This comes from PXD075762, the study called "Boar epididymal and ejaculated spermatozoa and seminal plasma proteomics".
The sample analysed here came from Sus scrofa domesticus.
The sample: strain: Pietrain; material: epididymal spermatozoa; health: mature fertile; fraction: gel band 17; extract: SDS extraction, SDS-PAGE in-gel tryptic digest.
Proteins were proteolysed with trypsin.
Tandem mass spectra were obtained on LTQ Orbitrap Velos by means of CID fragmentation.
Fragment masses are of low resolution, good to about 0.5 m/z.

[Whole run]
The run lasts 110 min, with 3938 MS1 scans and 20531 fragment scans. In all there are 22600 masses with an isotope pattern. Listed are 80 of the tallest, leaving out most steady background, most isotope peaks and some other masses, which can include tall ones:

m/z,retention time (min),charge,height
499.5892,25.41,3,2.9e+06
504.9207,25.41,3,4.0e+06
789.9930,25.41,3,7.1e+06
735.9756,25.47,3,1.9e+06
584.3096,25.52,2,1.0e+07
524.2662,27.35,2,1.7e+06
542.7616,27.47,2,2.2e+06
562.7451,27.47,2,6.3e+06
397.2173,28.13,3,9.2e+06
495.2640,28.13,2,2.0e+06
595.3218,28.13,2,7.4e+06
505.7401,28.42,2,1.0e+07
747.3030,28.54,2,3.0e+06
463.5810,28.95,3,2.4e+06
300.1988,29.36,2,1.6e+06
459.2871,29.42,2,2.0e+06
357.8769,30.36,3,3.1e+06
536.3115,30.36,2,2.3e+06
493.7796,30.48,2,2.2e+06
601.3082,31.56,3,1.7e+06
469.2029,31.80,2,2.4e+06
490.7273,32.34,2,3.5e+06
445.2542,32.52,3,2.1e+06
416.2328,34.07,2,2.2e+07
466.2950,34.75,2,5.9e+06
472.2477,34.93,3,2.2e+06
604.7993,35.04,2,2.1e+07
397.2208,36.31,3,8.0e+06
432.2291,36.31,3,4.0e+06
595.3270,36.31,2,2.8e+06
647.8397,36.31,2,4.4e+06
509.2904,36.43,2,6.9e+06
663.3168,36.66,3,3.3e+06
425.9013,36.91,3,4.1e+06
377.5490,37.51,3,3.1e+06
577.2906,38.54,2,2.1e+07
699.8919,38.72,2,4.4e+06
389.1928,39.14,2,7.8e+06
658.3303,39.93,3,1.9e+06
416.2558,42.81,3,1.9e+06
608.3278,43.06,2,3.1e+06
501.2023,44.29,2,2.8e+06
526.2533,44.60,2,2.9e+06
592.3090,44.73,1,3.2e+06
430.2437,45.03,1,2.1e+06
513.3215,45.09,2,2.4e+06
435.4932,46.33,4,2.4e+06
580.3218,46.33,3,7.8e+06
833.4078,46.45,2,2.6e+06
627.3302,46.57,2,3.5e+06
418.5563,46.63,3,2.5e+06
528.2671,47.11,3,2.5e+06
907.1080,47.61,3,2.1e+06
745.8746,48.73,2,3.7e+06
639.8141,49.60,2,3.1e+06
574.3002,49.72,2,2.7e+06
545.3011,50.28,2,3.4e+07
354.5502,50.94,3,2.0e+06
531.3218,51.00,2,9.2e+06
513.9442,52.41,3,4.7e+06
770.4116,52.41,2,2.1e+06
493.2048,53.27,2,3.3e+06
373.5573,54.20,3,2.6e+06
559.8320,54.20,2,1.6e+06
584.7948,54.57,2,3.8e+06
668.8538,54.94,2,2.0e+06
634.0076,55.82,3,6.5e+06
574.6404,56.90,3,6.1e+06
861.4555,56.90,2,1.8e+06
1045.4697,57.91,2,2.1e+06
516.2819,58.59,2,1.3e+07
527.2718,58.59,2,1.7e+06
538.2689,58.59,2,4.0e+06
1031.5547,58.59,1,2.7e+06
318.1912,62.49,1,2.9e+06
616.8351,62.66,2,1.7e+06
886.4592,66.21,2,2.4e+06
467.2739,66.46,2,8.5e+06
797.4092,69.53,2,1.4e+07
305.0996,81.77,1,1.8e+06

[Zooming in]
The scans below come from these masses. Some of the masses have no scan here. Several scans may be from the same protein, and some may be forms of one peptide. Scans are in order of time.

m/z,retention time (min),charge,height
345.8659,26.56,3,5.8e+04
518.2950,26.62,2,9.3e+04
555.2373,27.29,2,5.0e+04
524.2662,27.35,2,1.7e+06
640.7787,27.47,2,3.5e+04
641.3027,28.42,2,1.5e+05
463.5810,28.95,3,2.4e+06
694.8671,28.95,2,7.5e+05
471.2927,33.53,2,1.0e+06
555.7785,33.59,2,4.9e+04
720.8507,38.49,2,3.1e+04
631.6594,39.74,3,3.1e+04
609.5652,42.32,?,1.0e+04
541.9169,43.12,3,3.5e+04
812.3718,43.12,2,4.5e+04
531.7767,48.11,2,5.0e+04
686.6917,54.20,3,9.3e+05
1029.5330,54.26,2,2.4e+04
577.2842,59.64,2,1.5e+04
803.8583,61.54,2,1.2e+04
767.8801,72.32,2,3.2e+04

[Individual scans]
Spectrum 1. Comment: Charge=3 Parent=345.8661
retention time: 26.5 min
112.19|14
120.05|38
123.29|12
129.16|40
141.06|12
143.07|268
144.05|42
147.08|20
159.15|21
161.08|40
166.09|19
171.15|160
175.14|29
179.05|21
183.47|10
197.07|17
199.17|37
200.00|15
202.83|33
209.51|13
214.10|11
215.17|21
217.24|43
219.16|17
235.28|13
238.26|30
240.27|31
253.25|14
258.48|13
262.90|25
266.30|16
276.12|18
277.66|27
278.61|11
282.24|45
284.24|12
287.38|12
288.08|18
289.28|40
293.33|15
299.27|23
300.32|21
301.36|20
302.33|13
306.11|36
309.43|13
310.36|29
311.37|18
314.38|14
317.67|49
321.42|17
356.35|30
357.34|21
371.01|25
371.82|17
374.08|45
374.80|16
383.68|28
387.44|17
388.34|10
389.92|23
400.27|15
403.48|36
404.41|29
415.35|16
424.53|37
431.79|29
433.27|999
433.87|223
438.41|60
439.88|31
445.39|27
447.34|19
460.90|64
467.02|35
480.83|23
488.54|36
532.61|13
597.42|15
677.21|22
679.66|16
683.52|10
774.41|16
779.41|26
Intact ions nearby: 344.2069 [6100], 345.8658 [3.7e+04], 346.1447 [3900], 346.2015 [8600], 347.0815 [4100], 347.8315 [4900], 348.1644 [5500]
Best hit: GLSVFKQEK
Certainty: 0.99
Source protein: Vesicle-associated membrane protein-associated protein A (VAPA, A0A5G2RB73)
Fragment assignments: {"y6(2+)": 389.92, "y7(2+)": 433.27, "b2": 171.15, "b8(2+)": 445.39, "a2": 143.07, "immonium F": 120.05}

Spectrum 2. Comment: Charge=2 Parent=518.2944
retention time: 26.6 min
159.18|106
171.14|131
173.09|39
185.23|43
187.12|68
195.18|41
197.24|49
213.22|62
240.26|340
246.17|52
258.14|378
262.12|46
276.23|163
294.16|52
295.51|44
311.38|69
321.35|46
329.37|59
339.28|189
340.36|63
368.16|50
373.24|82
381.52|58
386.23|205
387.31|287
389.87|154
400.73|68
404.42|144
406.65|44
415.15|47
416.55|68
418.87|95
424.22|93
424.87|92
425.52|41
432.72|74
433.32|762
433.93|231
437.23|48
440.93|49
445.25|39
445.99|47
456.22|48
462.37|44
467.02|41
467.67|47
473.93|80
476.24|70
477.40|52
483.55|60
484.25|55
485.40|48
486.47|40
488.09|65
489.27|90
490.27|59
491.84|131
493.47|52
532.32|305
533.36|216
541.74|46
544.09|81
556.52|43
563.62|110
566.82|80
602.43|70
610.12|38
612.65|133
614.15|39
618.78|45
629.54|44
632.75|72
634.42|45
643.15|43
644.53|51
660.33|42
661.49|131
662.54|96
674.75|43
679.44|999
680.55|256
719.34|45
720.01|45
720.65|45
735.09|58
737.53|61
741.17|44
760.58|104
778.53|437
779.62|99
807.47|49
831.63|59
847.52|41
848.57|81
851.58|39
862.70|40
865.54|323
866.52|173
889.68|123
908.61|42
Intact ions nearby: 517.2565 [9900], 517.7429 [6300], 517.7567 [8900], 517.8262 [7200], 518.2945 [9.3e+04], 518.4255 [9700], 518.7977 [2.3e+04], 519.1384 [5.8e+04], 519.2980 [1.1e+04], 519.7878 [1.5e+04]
Same neutral mass as scan 1, at another charge and at about the same time. Recurring here: scan 1's b2, y6(2+) and y7(2+).
Best hit: GLSVFKQEK
Certainty: 0.99
Source protein: Vesicle-associated membrane protein-associated protein A (VAPA, A0A5G2RB73)
Fragment assignments: {"y2": 276.23, "y3": 404.42, "y4": 532.32, "y5": 679.44, "y6": 778.53, "y6(2+)": 389.87, "y7": 865.54, "y7(2+)": 433.32, "b2": 171.14, "b3": 258.14, "b7": 760.58, "b8": 889.68, "y3-H2O": 386.23, "y3-NH3": 387.31, "y7-H2O": 847.52, "b3-H2O": 240.26, "b4-H2O": 339.28, "y5 13C": 680.55, "y6 13C": 779.62, "y7 13C": 866.52}

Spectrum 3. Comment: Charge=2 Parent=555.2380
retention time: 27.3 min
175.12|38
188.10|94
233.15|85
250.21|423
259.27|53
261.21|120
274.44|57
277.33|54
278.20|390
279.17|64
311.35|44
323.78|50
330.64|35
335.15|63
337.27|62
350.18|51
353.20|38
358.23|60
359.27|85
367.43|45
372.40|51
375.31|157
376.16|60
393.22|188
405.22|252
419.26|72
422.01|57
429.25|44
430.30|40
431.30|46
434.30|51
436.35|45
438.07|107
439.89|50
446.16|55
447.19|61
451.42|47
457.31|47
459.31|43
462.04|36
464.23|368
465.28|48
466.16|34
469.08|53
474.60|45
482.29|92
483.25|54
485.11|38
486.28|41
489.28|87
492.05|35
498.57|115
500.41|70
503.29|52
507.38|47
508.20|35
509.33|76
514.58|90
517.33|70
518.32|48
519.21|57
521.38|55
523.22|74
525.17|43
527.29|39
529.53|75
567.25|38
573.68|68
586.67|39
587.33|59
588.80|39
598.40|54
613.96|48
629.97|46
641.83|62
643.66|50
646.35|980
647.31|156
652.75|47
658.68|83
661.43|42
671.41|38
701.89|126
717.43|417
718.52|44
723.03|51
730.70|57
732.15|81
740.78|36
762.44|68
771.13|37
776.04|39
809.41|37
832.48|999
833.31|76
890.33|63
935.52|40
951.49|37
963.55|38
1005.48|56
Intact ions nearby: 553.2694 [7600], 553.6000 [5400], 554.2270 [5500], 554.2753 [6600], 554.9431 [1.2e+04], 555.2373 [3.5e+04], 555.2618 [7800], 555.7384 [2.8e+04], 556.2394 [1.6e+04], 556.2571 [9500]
Best hit: NYDAPDC(+57.02)VR
Certainty: 0.99
Source protein: 85/88 kDa calcium-independent phospholipase A2 (PLA2G6, A0A8D0SZ31)
Fragment assignments: {"y1": 175.12, "y3": 434.30, "y5": 646.35, "y6": 717.43, "y6(2+)": 359.27, "y7": 832.48, "y8(2+)": 498.57, "b2": 278.20, "b3": 393.22, "b4": 464.23, "b8": 935.52, "y8-H2O(2+)": 489.28, "b2-NH3": 261.21, "b3-H2O": 375.31, "b4-NH3": 447.19, "a2": 250.21, "b4 13C": 465.28, "y5 13C": 647.31, "y6 13C": 718.52, "y7 13C": 833.31}

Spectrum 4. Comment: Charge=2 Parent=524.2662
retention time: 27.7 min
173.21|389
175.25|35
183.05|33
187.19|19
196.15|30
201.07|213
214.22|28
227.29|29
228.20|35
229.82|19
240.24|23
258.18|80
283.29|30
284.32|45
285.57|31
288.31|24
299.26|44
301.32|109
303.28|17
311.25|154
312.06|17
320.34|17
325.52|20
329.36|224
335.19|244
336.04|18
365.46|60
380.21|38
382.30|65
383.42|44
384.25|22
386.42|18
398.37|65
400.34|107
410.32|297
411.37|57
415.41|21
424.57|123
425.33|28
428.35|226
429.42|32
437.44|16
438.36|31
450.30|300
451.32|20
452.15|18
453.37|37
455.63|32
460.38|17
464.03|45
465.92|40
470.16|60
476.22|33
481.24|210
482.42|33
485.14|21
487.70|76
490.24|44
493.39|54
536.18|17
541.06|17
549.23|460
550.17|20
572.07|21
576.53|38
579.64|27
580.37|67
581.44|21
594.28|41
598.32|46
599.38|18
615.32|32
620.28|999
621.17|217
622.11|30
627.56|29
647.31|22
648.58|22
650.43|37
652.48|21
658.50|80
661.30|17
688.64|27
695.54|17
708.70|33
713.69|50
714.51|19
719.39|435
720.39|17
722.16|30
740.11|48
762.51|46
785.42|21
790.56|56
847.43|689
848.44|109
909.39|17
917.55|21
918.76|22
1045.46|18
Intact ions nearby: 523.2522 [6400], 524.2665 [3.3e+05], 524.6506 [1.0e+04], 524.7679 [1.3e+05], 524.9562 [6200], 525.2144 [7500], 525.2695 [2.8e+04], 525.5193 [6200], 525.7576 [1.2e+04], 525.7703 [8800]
Best hit: TVGAVAVDC(+57.02)R
Certainty: 0.99
Source protein: Isoaspartyl peptidase/L-asparaginase (ASRGL1, A0A4X1VGM4)
Fragment assignments: {"y1": 175.25, "y2": 335.19, "y3": 450.30, "y4": 549.23, "y5": 620.28, "y6": 719.39, "y8": 847.43, "y8(2+)": 424.57, "b2": 201.07, "b3": 258.18, "b4": 329.36, "b5": 428.35, "b7": 598.32, "b2-H2O": 183.05, "b3-H2O": 240.24, "b4-H2O": 311.25, "b5-H2O": 410.32, "b6-H2O": 481.24, "b7-H2O": 580.37, "a2": 173.21, "a4": 301.32, "a5": 400.34, "b5-H2O 13C": 411.37, "b5 13C": 429.42, "y3 13C": 451.32, "b6-H2O 13C": 482.42, "y4 13C": 550.17, "b7-H2O 13C": 581.44, "b7 13C": 599.38, "y5 13C": 621.17, "y6 13C": 720.39, "y8 13C": 848.44}

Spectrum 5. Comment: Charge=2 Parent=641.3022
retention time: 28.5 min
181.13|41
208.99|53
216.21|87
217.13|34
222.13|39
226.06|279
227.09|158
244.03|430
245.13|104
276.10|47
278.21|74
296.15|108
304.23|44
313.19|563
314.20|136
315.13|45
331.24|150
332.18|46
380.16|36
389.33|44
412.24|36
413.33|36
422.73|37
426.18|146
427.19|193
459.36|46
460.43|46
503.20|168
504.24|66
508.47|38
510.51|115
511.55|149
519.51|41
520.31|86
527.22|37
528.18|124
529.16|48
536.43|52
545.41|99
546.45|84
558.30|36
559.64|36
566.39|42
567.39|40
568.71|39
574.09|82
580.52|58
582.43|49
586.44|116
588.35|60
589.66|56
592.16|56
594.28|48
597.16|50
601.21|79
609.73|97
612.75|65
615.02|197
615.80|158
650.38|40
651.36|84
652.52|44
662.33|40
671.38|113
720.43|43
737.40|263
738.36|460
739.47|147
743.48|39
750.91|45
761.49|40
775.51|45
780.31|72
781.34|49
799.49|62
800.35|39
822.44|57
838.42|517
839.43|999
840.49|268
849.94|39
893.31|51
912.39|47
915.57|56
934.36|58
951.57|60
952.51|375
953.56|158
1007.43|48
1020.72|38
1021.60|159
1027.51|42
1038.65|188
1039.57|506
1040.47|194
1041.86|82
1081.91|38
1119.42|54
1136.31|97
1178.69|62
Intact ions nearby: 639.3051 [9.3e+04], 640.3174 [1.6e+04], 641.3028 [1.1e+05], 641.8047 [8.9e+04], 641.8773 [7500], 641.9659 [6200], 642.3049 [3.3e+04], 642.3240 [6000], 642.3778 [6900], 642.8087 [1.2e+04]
Best hit: NESLTSM(+15.99)NLEK
Certainty: 0.99
Source protein: Protein FAM162A (FAM162A, A0A8D1MEG5)
Fragment assignments: {"y2": 276.10, "y3": 389.33, "y4": 503.20, "y5": 650.38, "y6": 737.40, "y7": 838.42, "y8": 951.57, "y9": 1038.65, "b2": 244.03, "b3": 331.24, "b5": 545.41, "b8": 893.31, "y6-NH3": 720.43, "y9-NH3": 1021.60, "b2-H2O": 226.06, "b3-H2O": 313.19, "b4-H2O": 426.18, "b4-NH3": 427.19, "b5-H2O": 527.22, "b5-NH3": 528.18, "b7-H2O": 761.49, "a2": 216.21, "y4 13C": 504.24, "b5-NH3 13C": 529.16}

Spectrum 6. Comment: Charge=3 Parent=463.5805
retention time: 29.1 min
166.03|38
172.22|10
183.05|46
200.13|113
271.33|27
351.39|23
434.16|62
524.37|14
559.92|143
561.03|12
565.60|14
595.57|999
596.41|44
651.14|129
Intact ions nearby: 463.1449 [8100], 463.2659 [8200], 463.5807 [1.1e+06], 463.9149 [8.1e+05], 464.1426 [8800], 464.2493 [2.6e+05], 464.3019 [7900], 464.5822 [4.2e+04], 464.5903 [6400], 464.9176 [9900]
Best hit: AQAARPGGDTIFGK
Certainty: 0.90
Source protein: HIT domain-containing protein (A0A4X1ULA3)
Fragment assignments: {"y3": 351.39, "y11(2+)": 559.92, "b2": 200.13, "b3": 271.33, "b6 or y12(2+)": 595.57}

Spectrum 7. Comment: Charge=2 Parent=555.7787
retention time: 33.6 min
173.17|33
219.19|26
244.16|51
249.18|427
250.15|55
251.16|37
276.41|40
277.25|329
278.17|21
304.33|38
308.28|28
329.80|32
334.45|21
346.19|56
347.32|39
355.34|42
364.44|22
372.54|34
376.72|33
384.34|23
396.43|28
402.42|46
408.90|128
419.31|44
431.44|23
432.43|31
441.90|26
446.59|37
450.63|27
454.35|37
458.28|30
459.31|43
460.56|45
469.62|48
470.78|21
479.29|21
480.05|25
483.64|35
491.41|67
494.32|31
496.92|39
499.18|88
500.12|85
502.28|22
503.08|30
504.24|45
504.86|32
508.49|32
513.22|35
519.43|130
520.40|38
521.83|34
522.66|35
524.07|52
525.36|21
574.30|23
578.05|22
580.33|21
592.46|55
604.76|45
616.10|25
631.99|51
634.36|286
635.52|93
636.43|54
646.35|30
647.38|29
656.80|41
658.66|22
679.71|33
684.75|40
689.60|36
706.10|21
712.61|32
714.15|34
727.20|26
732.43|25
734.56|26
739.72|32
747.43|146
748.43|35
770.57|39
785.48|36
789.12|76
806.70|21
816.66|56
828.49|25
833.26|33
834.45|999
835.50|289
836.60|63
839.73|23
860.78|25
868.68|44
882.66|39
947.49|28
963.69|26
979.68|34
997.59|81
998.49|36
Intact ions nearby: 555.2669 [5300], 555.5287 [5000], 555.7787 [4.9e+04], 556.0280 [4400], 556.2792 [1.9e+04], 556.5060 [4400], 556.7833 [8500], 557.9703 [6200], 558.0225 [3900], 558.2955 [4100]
Best hit: IYSLDM(+15.99)QPK
Certainty: 0.99
Source protein: Uncharacterized protein (LOC110255463, I3LVS2)
Fragment assignments: {"y2": 244.16, "y4": 519.43, "y5": 634.36, "y6": 747.43, "y7": 834.45, "y8": 997.59, "y8(2+)": 499.18, "b2": 277.25, "b5": 592.46, "y4-NH3": 502.28, "y7-H2O(2+)": 408.90, "b4-H2O": 459.31, "b8-NH3": 947.49, "a2": 249.18, "y4 13C": 520.40, "y5 13C": 635.52, "y6 13C": 748.43, "y7 13C": 835.50, "y8 13C": 998.49}

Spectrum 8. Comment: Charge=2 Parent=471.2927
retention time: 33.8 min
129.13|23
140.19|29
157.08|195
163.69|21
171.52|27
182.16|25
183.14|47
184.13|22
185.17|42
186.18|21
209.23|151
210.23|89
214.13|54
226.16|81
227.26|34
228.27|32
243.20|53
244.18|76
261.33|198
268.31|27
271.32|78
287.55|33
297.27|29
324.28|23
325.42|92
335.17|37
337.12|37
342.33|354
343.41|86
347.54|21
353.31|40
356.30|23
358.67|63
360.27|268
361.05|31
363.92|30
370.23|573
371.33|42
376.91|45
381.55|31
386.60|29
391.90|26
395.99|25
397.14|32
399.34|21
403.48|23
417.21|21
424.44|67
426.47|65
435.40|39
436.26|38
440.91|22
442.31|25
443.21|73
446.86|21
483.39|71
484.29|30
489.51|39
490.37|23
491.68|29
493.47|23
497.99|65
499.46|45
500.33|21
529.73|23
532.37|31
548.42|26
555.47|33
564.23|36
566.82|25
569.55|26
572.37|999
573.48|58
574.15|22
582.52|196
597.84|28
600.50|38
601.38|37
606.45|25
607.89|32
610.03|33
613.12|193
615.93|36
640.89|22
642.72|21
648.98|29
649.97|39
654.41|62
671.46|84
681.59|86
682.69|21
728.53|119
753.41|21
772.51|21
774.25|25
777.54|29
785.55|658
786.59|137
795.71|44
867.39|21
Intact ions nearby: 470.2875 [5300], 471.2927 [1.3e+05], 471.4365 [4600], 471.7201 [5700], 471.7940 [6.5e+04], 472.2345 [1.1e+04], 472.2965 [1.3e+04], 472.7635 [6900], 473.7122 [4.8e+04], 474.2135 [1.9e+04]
Best hit: GVGGVIVVNK
Certainty: 0.99
Source protein: Isoaspartyl peptidase/L-asparaginase (ASRGL1, A0A4X1VGM4)
Fragment assignments: {"y2": 261.33, "y3": 360.27, "y5": 572.37, "y6": 671.46, "y7": 728.53, "y8": 785.55, "b2": 157.08, "b3": 214.13, "b5": 370.23, "b6": 483.39, "b7": 582.52, "b8": 681.59, "y2-NH3": 244.18, "y3-H2O": 342.33, "y4-NH3": 442.31, "b9-H2O": 777.54, "b5 13C": 371.33, "b6 13C": 484.29, "y5 13C": 573.48, "b8 13C": 682.69, "y8 13C": 786.59}

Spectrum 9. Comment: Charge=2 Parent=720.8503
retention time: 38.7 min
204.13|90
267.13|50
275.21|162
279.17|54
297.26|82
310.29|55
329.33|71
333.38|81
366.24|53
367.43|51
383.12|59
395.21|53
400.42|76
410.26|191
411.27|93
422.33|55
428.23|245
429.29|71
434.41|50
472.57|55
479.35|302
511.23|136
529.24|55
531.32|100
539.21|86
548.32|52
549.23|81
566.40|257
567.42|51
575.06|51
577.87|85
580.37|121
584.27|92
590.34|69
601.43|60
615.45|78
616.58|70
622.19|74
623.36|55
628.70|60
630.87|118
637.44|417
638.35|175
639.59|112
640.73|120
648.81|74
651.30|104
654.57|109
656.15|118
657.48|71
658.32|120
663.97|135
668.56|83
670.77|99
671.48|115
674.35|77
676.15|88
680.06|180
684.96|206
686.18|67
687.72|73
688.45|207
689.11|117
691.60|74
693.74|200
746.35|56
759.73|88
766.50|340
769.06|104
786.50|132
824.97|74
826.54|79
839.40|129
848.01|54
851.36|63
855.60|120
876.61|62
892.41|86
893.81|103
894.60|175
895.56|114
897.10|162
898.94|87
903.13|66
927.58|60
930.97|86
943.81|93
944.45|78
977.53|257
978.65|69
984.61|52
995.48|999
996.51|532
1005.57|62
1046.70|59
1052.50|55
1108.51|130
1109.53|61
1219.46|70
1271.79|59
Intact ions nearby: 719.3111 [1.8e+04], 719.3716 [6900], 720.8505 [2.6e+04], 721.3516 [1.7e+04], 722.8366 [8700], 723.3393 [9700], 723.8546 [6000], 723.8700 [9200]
Best hit: GSSTITQEASGFAGK
Certainty: 0.99
Source protein: Coiled-coil domain-containing protein 151 isoform 1 (A0A4X1VMK4)
Fragment assignments: {"y3": 275.21, "y4": 422.33, "y5": 479.35, "y6": 566.40, "y7": 637.44, "y8": 766.50, "y9": 894.60, "y10": 995.48, "y11": 1108.51, "y6-H2O": 548.32, "y10-H2O": 977.53, "b5-H2O": 428.23, "b7-H2O": 657.48, "b7-NH3": 658.32, "b8-H2O": 786.50, "b10-H2O": 944.45, "y2 or a3": 204.13, "y6 13C": 567.42, "y7 13C": 638.35, "y9 13C": 895.56, "y10-H2O 13C": 978.65, "y10 13C": 996.51, "y11 13C": 1109.53}

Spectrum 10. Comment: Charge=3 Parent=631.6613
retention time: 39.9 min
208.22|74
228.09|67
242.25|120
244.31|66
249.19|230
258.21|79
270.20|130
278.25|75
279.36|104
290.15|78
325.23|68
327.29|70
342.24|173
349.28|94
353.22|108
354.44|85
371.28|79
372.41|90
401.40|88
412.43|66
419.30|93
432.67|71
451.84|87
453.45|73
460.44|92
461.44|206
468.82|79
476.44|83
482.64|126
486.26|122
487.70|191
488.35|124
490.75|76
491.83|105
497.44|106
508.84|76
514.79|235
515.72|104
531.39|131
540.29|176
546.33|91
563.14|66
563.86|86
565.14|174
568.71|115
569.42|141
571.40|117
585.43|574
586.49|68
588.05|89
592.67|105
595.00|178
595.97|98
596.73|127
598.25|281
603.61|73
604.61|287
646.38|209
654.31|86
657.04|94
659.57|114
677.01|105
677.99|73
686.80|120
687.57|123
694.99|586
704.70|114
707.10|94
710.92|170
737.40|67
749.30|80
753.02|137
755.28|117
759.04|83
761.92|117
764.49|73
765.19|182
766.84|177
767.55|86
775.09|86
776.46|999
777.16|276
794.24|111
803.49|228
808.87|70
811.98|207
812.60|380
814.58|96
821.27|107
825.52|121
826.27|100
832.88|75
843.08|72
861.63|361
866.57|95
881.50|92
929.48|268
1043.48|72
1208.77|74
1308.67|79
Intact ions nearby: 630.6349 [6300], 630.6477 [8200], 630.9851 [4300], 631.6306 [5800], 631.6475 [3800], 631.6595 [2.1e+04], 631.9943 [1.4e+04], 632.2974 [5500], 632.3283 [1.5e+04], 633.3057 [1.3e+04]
Best hit: GNVAYATSTGGIVNKMPGR
Certainty: 0.99
Source protein: Isoaspartyl peptidase/L-asparaginase (ASRGL1, A0A4X1VGM4)
Fragment assignments: {"y7(2+)": 401.40, "y9(2+)": 486.26, "y10(2+)": 514.79, "y13(2+)": 659.57, "y14(2+)": 694.99, "y15(2+)": 776.46, "y16(2+)": 811.98, "y17(2+)": 861.63, "b4": 342.24, "b8": 764.49, "b4-NH3": 325.23}

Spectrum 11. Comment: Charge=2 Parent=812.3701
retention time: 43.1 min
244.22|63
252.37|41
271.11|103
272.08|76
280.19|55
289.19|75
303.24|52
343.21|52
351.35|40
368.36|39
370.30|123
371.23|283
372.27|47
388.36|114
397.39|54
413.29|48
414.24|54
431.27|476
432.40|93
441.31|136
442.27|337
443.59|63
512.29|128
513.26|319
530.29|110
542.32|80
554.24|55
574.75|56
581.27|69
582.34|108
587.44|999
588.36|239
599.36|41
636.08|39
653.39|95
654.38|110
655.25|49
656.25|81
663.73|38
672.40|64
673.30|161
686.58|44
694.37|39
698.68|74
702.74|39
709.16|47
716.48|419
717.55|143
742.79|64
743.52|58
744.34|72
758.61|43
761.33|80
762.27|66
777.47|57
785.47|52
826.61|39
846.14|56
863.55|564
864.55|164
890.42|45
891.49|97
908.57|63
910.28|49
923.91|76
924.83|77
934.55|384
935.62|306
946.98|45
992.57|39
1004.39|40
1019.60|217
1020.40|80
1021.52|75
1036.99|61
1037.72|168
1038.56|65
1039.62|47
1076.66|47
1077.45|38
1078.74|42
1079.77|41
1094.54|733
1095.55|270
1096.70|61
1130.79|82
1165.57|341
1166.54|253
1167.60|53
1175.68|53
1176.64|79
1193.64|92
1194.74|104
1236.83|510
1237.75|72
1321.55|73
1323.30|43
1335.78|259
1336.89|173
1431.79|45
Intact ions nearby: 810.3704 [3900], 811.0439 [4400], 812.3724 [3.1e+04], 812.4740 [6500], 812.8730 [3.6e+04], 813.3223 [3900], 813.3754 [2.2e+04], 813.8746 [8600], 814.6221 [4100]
Best hit: QC(+57.02)VAAC(+57.02)AFEGVQQR
Certainty: 0.99
Source protein: Lymphocyte antigen 6 family member K (LY6K, A0A4X1UTL0)
Fragment assignments: {"y2": 303.24, "y3": 431.27, "y5": 587.44, "y6": 716.48, "y7": 863.55, "y8": 934.55, "y10": 1165.57, "y11": 1236.83, "y12": 1335.78, "b2": 289.19, "b3": 388.36, "b5": 530.29, "b7": 761.33, "b8": 908.57, "b11": 1193.64, "y3-H2O": 413.29, "y3-NH3": 414.24, "b2-H2O": 271.11, "b3-H2O": 370.30, "b3-NH3": 371.23, "b4-H2O": 441.31, "b4-NH3": 442.27, "b5-H2O": 512.29, "b5-NH3": 513.26, "b6-H2O": 672.40, "b6-NH3": 673.30, "b7-NH3": 744.34, "b8-H2O": 890.42, "b8-NH3": 891.49, "b9-H2O": 1019.60, "b11-H2O": 1175.68, "b11-NH3": 1176.64, "b13-H2O": 1431.79, "y9 or b10": 1094.54, "b3-NH3 13C": 372.27, "y3 13C": 432.40, "y5 13C": 588.36, "y6 13C": 717.55, "y7 13C": 864.55, "y10 13C": 1166.54, "y11 13C": 1237.75, "y12 13C": 1336.89}

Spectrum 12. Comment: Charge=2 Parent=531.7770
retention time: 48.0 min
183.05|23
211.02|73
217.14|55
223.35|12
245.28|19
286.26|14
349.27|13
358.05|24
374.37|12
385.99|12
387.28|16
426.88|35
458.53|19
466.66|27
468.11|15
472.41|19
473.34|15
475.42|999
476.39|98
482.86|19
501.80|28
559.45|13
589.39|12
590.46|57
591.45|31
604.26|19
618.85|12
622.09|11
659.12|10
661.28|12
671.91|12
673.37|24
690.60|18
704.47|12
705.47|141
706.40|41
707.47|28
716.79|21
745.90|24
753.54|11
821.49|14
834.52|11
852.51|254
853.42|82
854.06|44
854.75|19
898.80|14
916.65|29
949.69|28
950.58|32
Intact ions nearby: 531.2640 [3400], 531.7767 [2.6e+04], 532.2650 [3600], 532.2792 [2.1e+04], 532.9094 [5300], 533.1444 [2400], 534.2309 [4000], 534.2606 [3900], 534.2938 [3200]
Best hit: LPFDDTNLK
Certainty: 0.99
Source protein: Testis-specific serine/threonine-protein kinase 4 (TSSK4, A0A287AY08)
Fragment assignments: {"y4": 475.42, "y5": 590.46, "y6": 705.47, "y7": 852.51, "y7(2+)": 426.88, "y8": 949.69, "b8": 916.65, "y4 13C": 476.39, "y6 13C": 706.40, "y7 13C": 853.42}

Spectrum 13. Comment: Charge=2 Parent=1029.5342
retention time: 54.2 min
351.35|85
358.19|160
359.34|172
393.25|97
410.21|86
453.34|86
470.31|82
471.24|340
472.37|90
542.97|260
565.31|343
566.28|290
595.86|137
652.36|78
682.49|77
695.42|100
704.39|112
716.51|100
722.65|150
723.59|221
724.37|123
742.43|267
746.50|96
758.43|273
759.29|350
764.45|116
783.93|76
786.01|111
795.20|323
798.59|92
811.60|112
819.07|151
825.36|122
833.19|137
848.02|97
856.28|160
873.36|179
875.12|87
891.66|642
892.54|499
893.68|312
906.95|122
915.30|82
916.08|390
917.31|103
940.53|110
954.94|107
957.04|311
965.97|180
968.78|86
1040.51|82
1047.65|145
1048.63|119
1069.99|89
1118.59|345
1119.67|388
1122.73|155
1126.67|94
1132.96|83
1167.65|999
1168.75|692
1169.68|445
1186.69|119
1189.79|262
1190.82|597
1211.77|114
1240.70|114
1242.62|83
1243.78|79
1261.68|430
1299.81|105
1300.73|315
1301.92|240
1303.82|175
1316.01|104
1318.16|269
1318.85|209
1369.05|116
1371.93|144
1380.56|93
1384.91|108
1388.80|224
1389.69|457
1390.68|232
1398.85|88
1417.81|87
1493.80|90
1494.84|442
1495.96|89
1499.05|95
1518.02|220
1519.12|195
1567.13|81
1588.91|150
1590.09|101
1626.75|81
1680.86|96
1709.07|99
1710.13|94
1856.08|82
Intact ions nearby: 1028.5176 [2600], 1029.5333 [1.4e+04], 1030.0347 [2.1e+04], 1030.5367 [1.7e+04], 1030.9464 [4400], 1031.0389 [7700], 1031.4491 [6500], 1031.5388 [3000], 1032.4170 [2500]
Best hit: (+42.01)-ADEIAKAQAARPGGDTIFGK
Certainty: 0.99
Source protein: HIT domain-containing protein (A0A4X1ULA3)
Fragment assignments: {"y3": 351.35, "y5": 565.31, "y9": 891.66, "y10": 1047.65, "y11": 1118.59, "y12": 1189.79, "y14": 1388.80, "y15(2+)": 759.29, "b3": 358.19, "b4": 471.24, "b9": 940.53, "b11": 1167.65, "b15": 1493.80, "b4-H2O": 453.34, "b6-H2O": 652.36, "b13-H2O": 1303.82, "b4 13C": 472.37, "y10 13C": 1048.63, "b11 13C": 1168.75}

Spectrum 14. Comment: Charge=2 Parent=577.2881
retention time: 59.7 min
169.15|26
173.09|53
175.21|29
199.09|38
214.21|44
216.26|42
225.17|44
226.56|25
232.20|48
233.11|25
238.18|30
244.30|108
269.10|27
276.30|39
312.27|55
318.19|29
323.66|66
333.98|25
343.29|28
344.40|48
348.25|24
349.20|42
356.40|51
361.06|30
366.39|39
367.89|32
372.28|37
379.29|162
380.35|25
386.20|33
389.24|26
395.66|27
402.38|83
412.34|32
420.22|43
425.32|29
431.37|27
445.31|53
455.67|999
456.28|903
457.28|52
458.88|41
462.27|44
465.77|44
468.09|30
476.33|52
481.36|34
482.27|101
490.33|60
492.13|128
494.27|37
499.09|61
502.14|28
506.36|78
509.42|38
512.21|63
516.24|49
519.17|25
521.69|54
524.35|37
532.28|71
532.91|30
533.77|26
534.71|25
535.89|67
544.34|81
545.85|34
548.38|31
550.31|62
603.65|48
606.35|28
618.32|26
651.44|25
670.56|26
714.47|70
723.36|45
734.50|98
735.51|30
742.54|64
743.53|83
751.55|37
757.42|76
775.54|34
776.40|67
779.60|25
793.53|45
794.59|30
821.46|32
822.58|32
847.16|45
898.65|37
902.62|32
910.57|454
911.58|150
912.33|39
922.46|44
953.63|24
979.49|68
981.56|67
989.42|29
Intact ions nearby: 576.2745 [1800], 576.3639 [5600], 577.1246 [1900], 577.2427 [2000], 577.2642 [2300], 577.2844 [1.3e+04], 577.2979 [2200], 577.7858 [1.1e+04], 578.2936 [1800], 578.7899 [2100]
Best hit: DGAPAYSIFGR
Certainty: 0.95
Source protein: Ciliary microtubule associated protein 1B (CIMAP1B, F1RXT6)
Fragment assignments: {"y1": 175.21, "y2": 232.20, "y3": 379.29, "y6": 742.54, "y8": 910.57, "y8(2+)": 455.67, "y9": 981.56, "b2": 173.09, "b3": 244.30, "b5": 412.34, "b9": 922.46, "b10": 979.49, "y2-H2O": 214.21, "y9-H2O(2+)": 482.27, "b8-H2O": 757.42, "a3": 216.26, "y3 13C": 380.35, "y8 13C": 911.58}

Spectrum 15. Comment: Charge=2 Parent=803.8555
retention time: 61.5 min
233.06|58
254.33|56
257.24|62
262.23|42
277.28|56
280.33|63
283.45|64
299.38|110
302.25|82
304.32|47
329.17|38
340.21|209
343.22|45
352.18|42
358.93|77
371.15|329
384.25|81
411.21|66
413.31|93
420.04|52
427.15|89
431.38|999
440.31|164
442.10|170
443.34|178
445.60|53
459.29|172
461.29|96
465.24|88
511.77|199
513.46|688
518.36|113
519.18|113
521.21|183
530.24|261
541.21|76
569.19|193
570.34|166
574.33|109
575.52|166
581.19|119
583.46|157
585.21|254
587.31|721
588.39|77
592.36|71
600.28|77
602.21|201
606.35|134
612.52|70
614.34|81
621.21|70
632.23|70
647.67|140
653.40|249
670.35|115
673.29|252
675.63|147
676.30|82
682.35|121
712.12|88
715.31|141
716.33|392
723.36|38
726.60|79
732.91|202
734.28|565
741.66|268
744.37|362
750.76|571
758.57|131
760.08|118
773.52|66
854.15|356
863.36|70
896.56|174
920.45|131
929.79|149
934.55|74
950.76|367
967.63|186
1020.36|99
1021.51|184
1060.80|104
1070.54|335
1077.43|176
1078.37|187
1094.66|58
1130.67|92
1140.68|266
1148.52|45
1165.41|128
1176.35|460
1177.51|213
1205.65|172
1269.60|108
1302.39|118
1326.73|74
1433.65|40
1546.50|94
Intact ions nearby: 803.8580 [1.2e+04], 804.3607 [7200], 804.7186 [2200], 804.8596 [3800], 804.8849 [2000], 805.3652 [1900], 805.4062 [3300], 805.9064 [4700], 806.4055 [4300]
Compared with scan 11, the neutral mass is about 17.03 Da lighter. The peaks in common include scan 11's y3, y5, y6, y8 and y10. Shifted by that mass: that scan's b3 to 371.15, b5 to 513.46, b7 to 744.37, b11 to 1176.35.
Best hit: (-17.03)-QC(+57.02)VAAC(+57.02)AFEGVQQR
Certainty: 0.99
Source protein: Lymphocyte antigen 6 family member K (LY6K, A0A4X1UTL0)
Fragment assignments: {"y3": 431.38, "y4": 530.24, "y5": 587.31, "y6": 716.33, "y8": 934.55, "y9": 1094.66, "y10": 1165.41, "y10(2+)": 583.46, "b3": 371.15, "b4": 442.10, "b5": 513.46, "b6": 673.29, "b7": 744.37, "b9": 1020.36, "b10": 1077.43, "b11": 1176.35, "y3-H2O": 413.31, "a3": 343.22, "y5 13C": 588.39, "b11 13C": 1177.51}

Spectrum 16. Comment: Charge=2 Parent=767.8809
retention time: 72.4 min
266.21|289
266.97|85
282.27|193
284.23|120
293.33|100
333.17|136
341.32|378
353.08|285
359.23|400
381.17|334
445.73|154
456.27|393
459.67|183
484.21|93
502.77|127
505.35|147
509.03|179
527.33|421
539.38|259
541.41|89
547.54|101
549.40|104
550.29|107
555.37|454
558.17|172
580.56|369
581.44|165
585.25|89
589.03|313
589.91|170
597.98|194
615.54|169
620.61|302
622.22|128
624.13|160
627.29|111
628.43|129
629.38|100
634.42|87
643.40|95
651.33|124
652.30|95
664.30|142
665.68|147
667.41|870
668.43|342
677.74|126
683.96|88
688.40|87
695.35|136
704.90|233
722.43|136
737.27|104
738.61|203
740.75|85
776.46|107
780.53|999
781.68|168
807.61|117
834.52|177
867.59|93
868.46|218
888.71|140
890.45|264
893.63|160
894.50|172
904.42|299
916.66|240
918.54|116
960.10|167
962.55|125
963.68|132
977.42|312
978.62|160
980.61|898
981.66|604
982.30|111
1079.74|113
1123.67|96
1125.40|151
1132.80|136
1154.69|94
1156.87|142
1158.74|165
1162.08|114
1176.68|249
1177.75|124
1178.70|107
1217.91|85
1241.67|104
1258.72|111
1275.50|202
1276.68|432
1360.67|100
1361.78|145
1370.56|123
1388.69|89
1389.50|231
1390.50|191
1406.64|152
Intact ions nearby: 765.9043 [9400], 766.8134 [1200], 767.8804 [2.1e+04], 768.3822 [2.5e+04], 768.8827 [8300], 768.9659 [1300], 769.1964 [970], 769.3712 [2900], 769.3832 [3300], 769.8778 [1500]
Best hit: C(+57.02)YC(+57.02)GRGLLVPSPR
Certainty: 0.55
Source protein: Roundabout guidance receptor 3 (A0A4X1VGX7), if the peptide is right
Fragment assignments: {"y3": 359.23, "y4": 456.27, "y5": 555.37, "y6": 668.43, "b3": 484.21, "b8": 980.61, "b10": 1176.68, "b10(2+)": 589.03, "b12": 1360.67, "b6-NH3": 737.27, "b8-H2O": 962.55, "b8 13C": 981.66, "b10 13C": 1177.75}

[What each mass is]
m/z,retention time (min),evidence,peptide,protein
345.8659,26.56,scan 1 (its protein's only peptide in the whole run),GLSVFKQEK,VAPA (rests on one peptide)
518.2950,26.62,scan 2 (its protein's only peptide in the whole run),GLSVFKQEK,VAPA (rests on one peptide)
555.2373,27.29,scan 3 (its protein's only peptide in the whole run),NYDAPDC(+57.02)VR,PLA2G6 (rests on one peptide)
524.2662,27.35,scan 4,TVGAVAVDC(+57.02)R,ASRGL1
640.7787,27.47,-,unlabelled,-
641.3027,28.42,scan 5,NESLTSM(+15.99)NLEK,FAM162A
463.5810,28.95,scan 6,AQAARPGGDTIFGK,HIT domain-containing protein (A0A4X1ULA3)
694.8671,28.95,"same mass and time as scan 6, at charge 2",AQAARPGGDTIFGK,HIT domain-containing protein (A0A4X1ULA3)
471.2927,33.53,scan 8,GVGGVIVVNK,ASRGL1
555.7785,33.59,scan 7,IYSLDM(+15.99)QPK,Uncharacterized protein (I3LVS2)
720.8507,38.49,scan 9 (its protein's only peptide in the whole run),GSSTITQEASGFAGK,Coiled-coil domain-containing protein 151 isoform 1 (A0A4X1VMK4) (rests on one peptide)
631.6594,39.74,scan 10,GNVAYATSTGGIVNKMPGR,ASRGL1
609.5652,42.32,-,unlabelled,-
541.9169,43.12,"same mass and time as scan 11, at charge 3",QC(+57.02)VAAC(+57.02)AFEGVQQR,LY6K
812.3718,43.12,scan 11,QC(+57.02)VAAC(+57.02)AFEGVQQR,LY6K
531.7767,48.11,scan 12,LPFDDTNLK,TSSK4
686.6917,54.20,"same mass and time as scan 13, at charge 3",(+42.01)-ADEIAKAQAARPGGDTIFGK,HIT domain-containing protein (A0A4X1ULA3)
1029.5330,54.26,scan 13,(+42.01)-ADEIAKAQAARPGGDTIFGK,HIT domain-containing protein (A0A4X1ULA3)
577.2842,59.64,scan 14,DGAPAYSIFGR,CIMAP1B
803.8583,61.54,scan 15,(-17.03)-QC(+57.02)VAAC(+57.02)AFEGVQQR,LY6K
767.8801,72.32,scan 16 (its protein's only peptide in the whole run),C(+57.02)YC(+57.02)GRGLLVPSPR (uncertain),"Roundabout guidance receptor 3 (A0A4X1VGX7), if the peptide is right (rests on one peptide)"

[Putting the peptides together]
- Scans 4, 8 and 10: 3 peptides of Isoaspartyl peptidase/L-asparaginase (ASRGL1, A0A4X1VGM4). These scans cover residues 181-209 and 274-283 of its 321 residues.
- Scans 6 and 13: 2 peptides of HIT domain-containing protein (A0A4X1ULA3). These scans cover residues 2-21 of its 126 residues.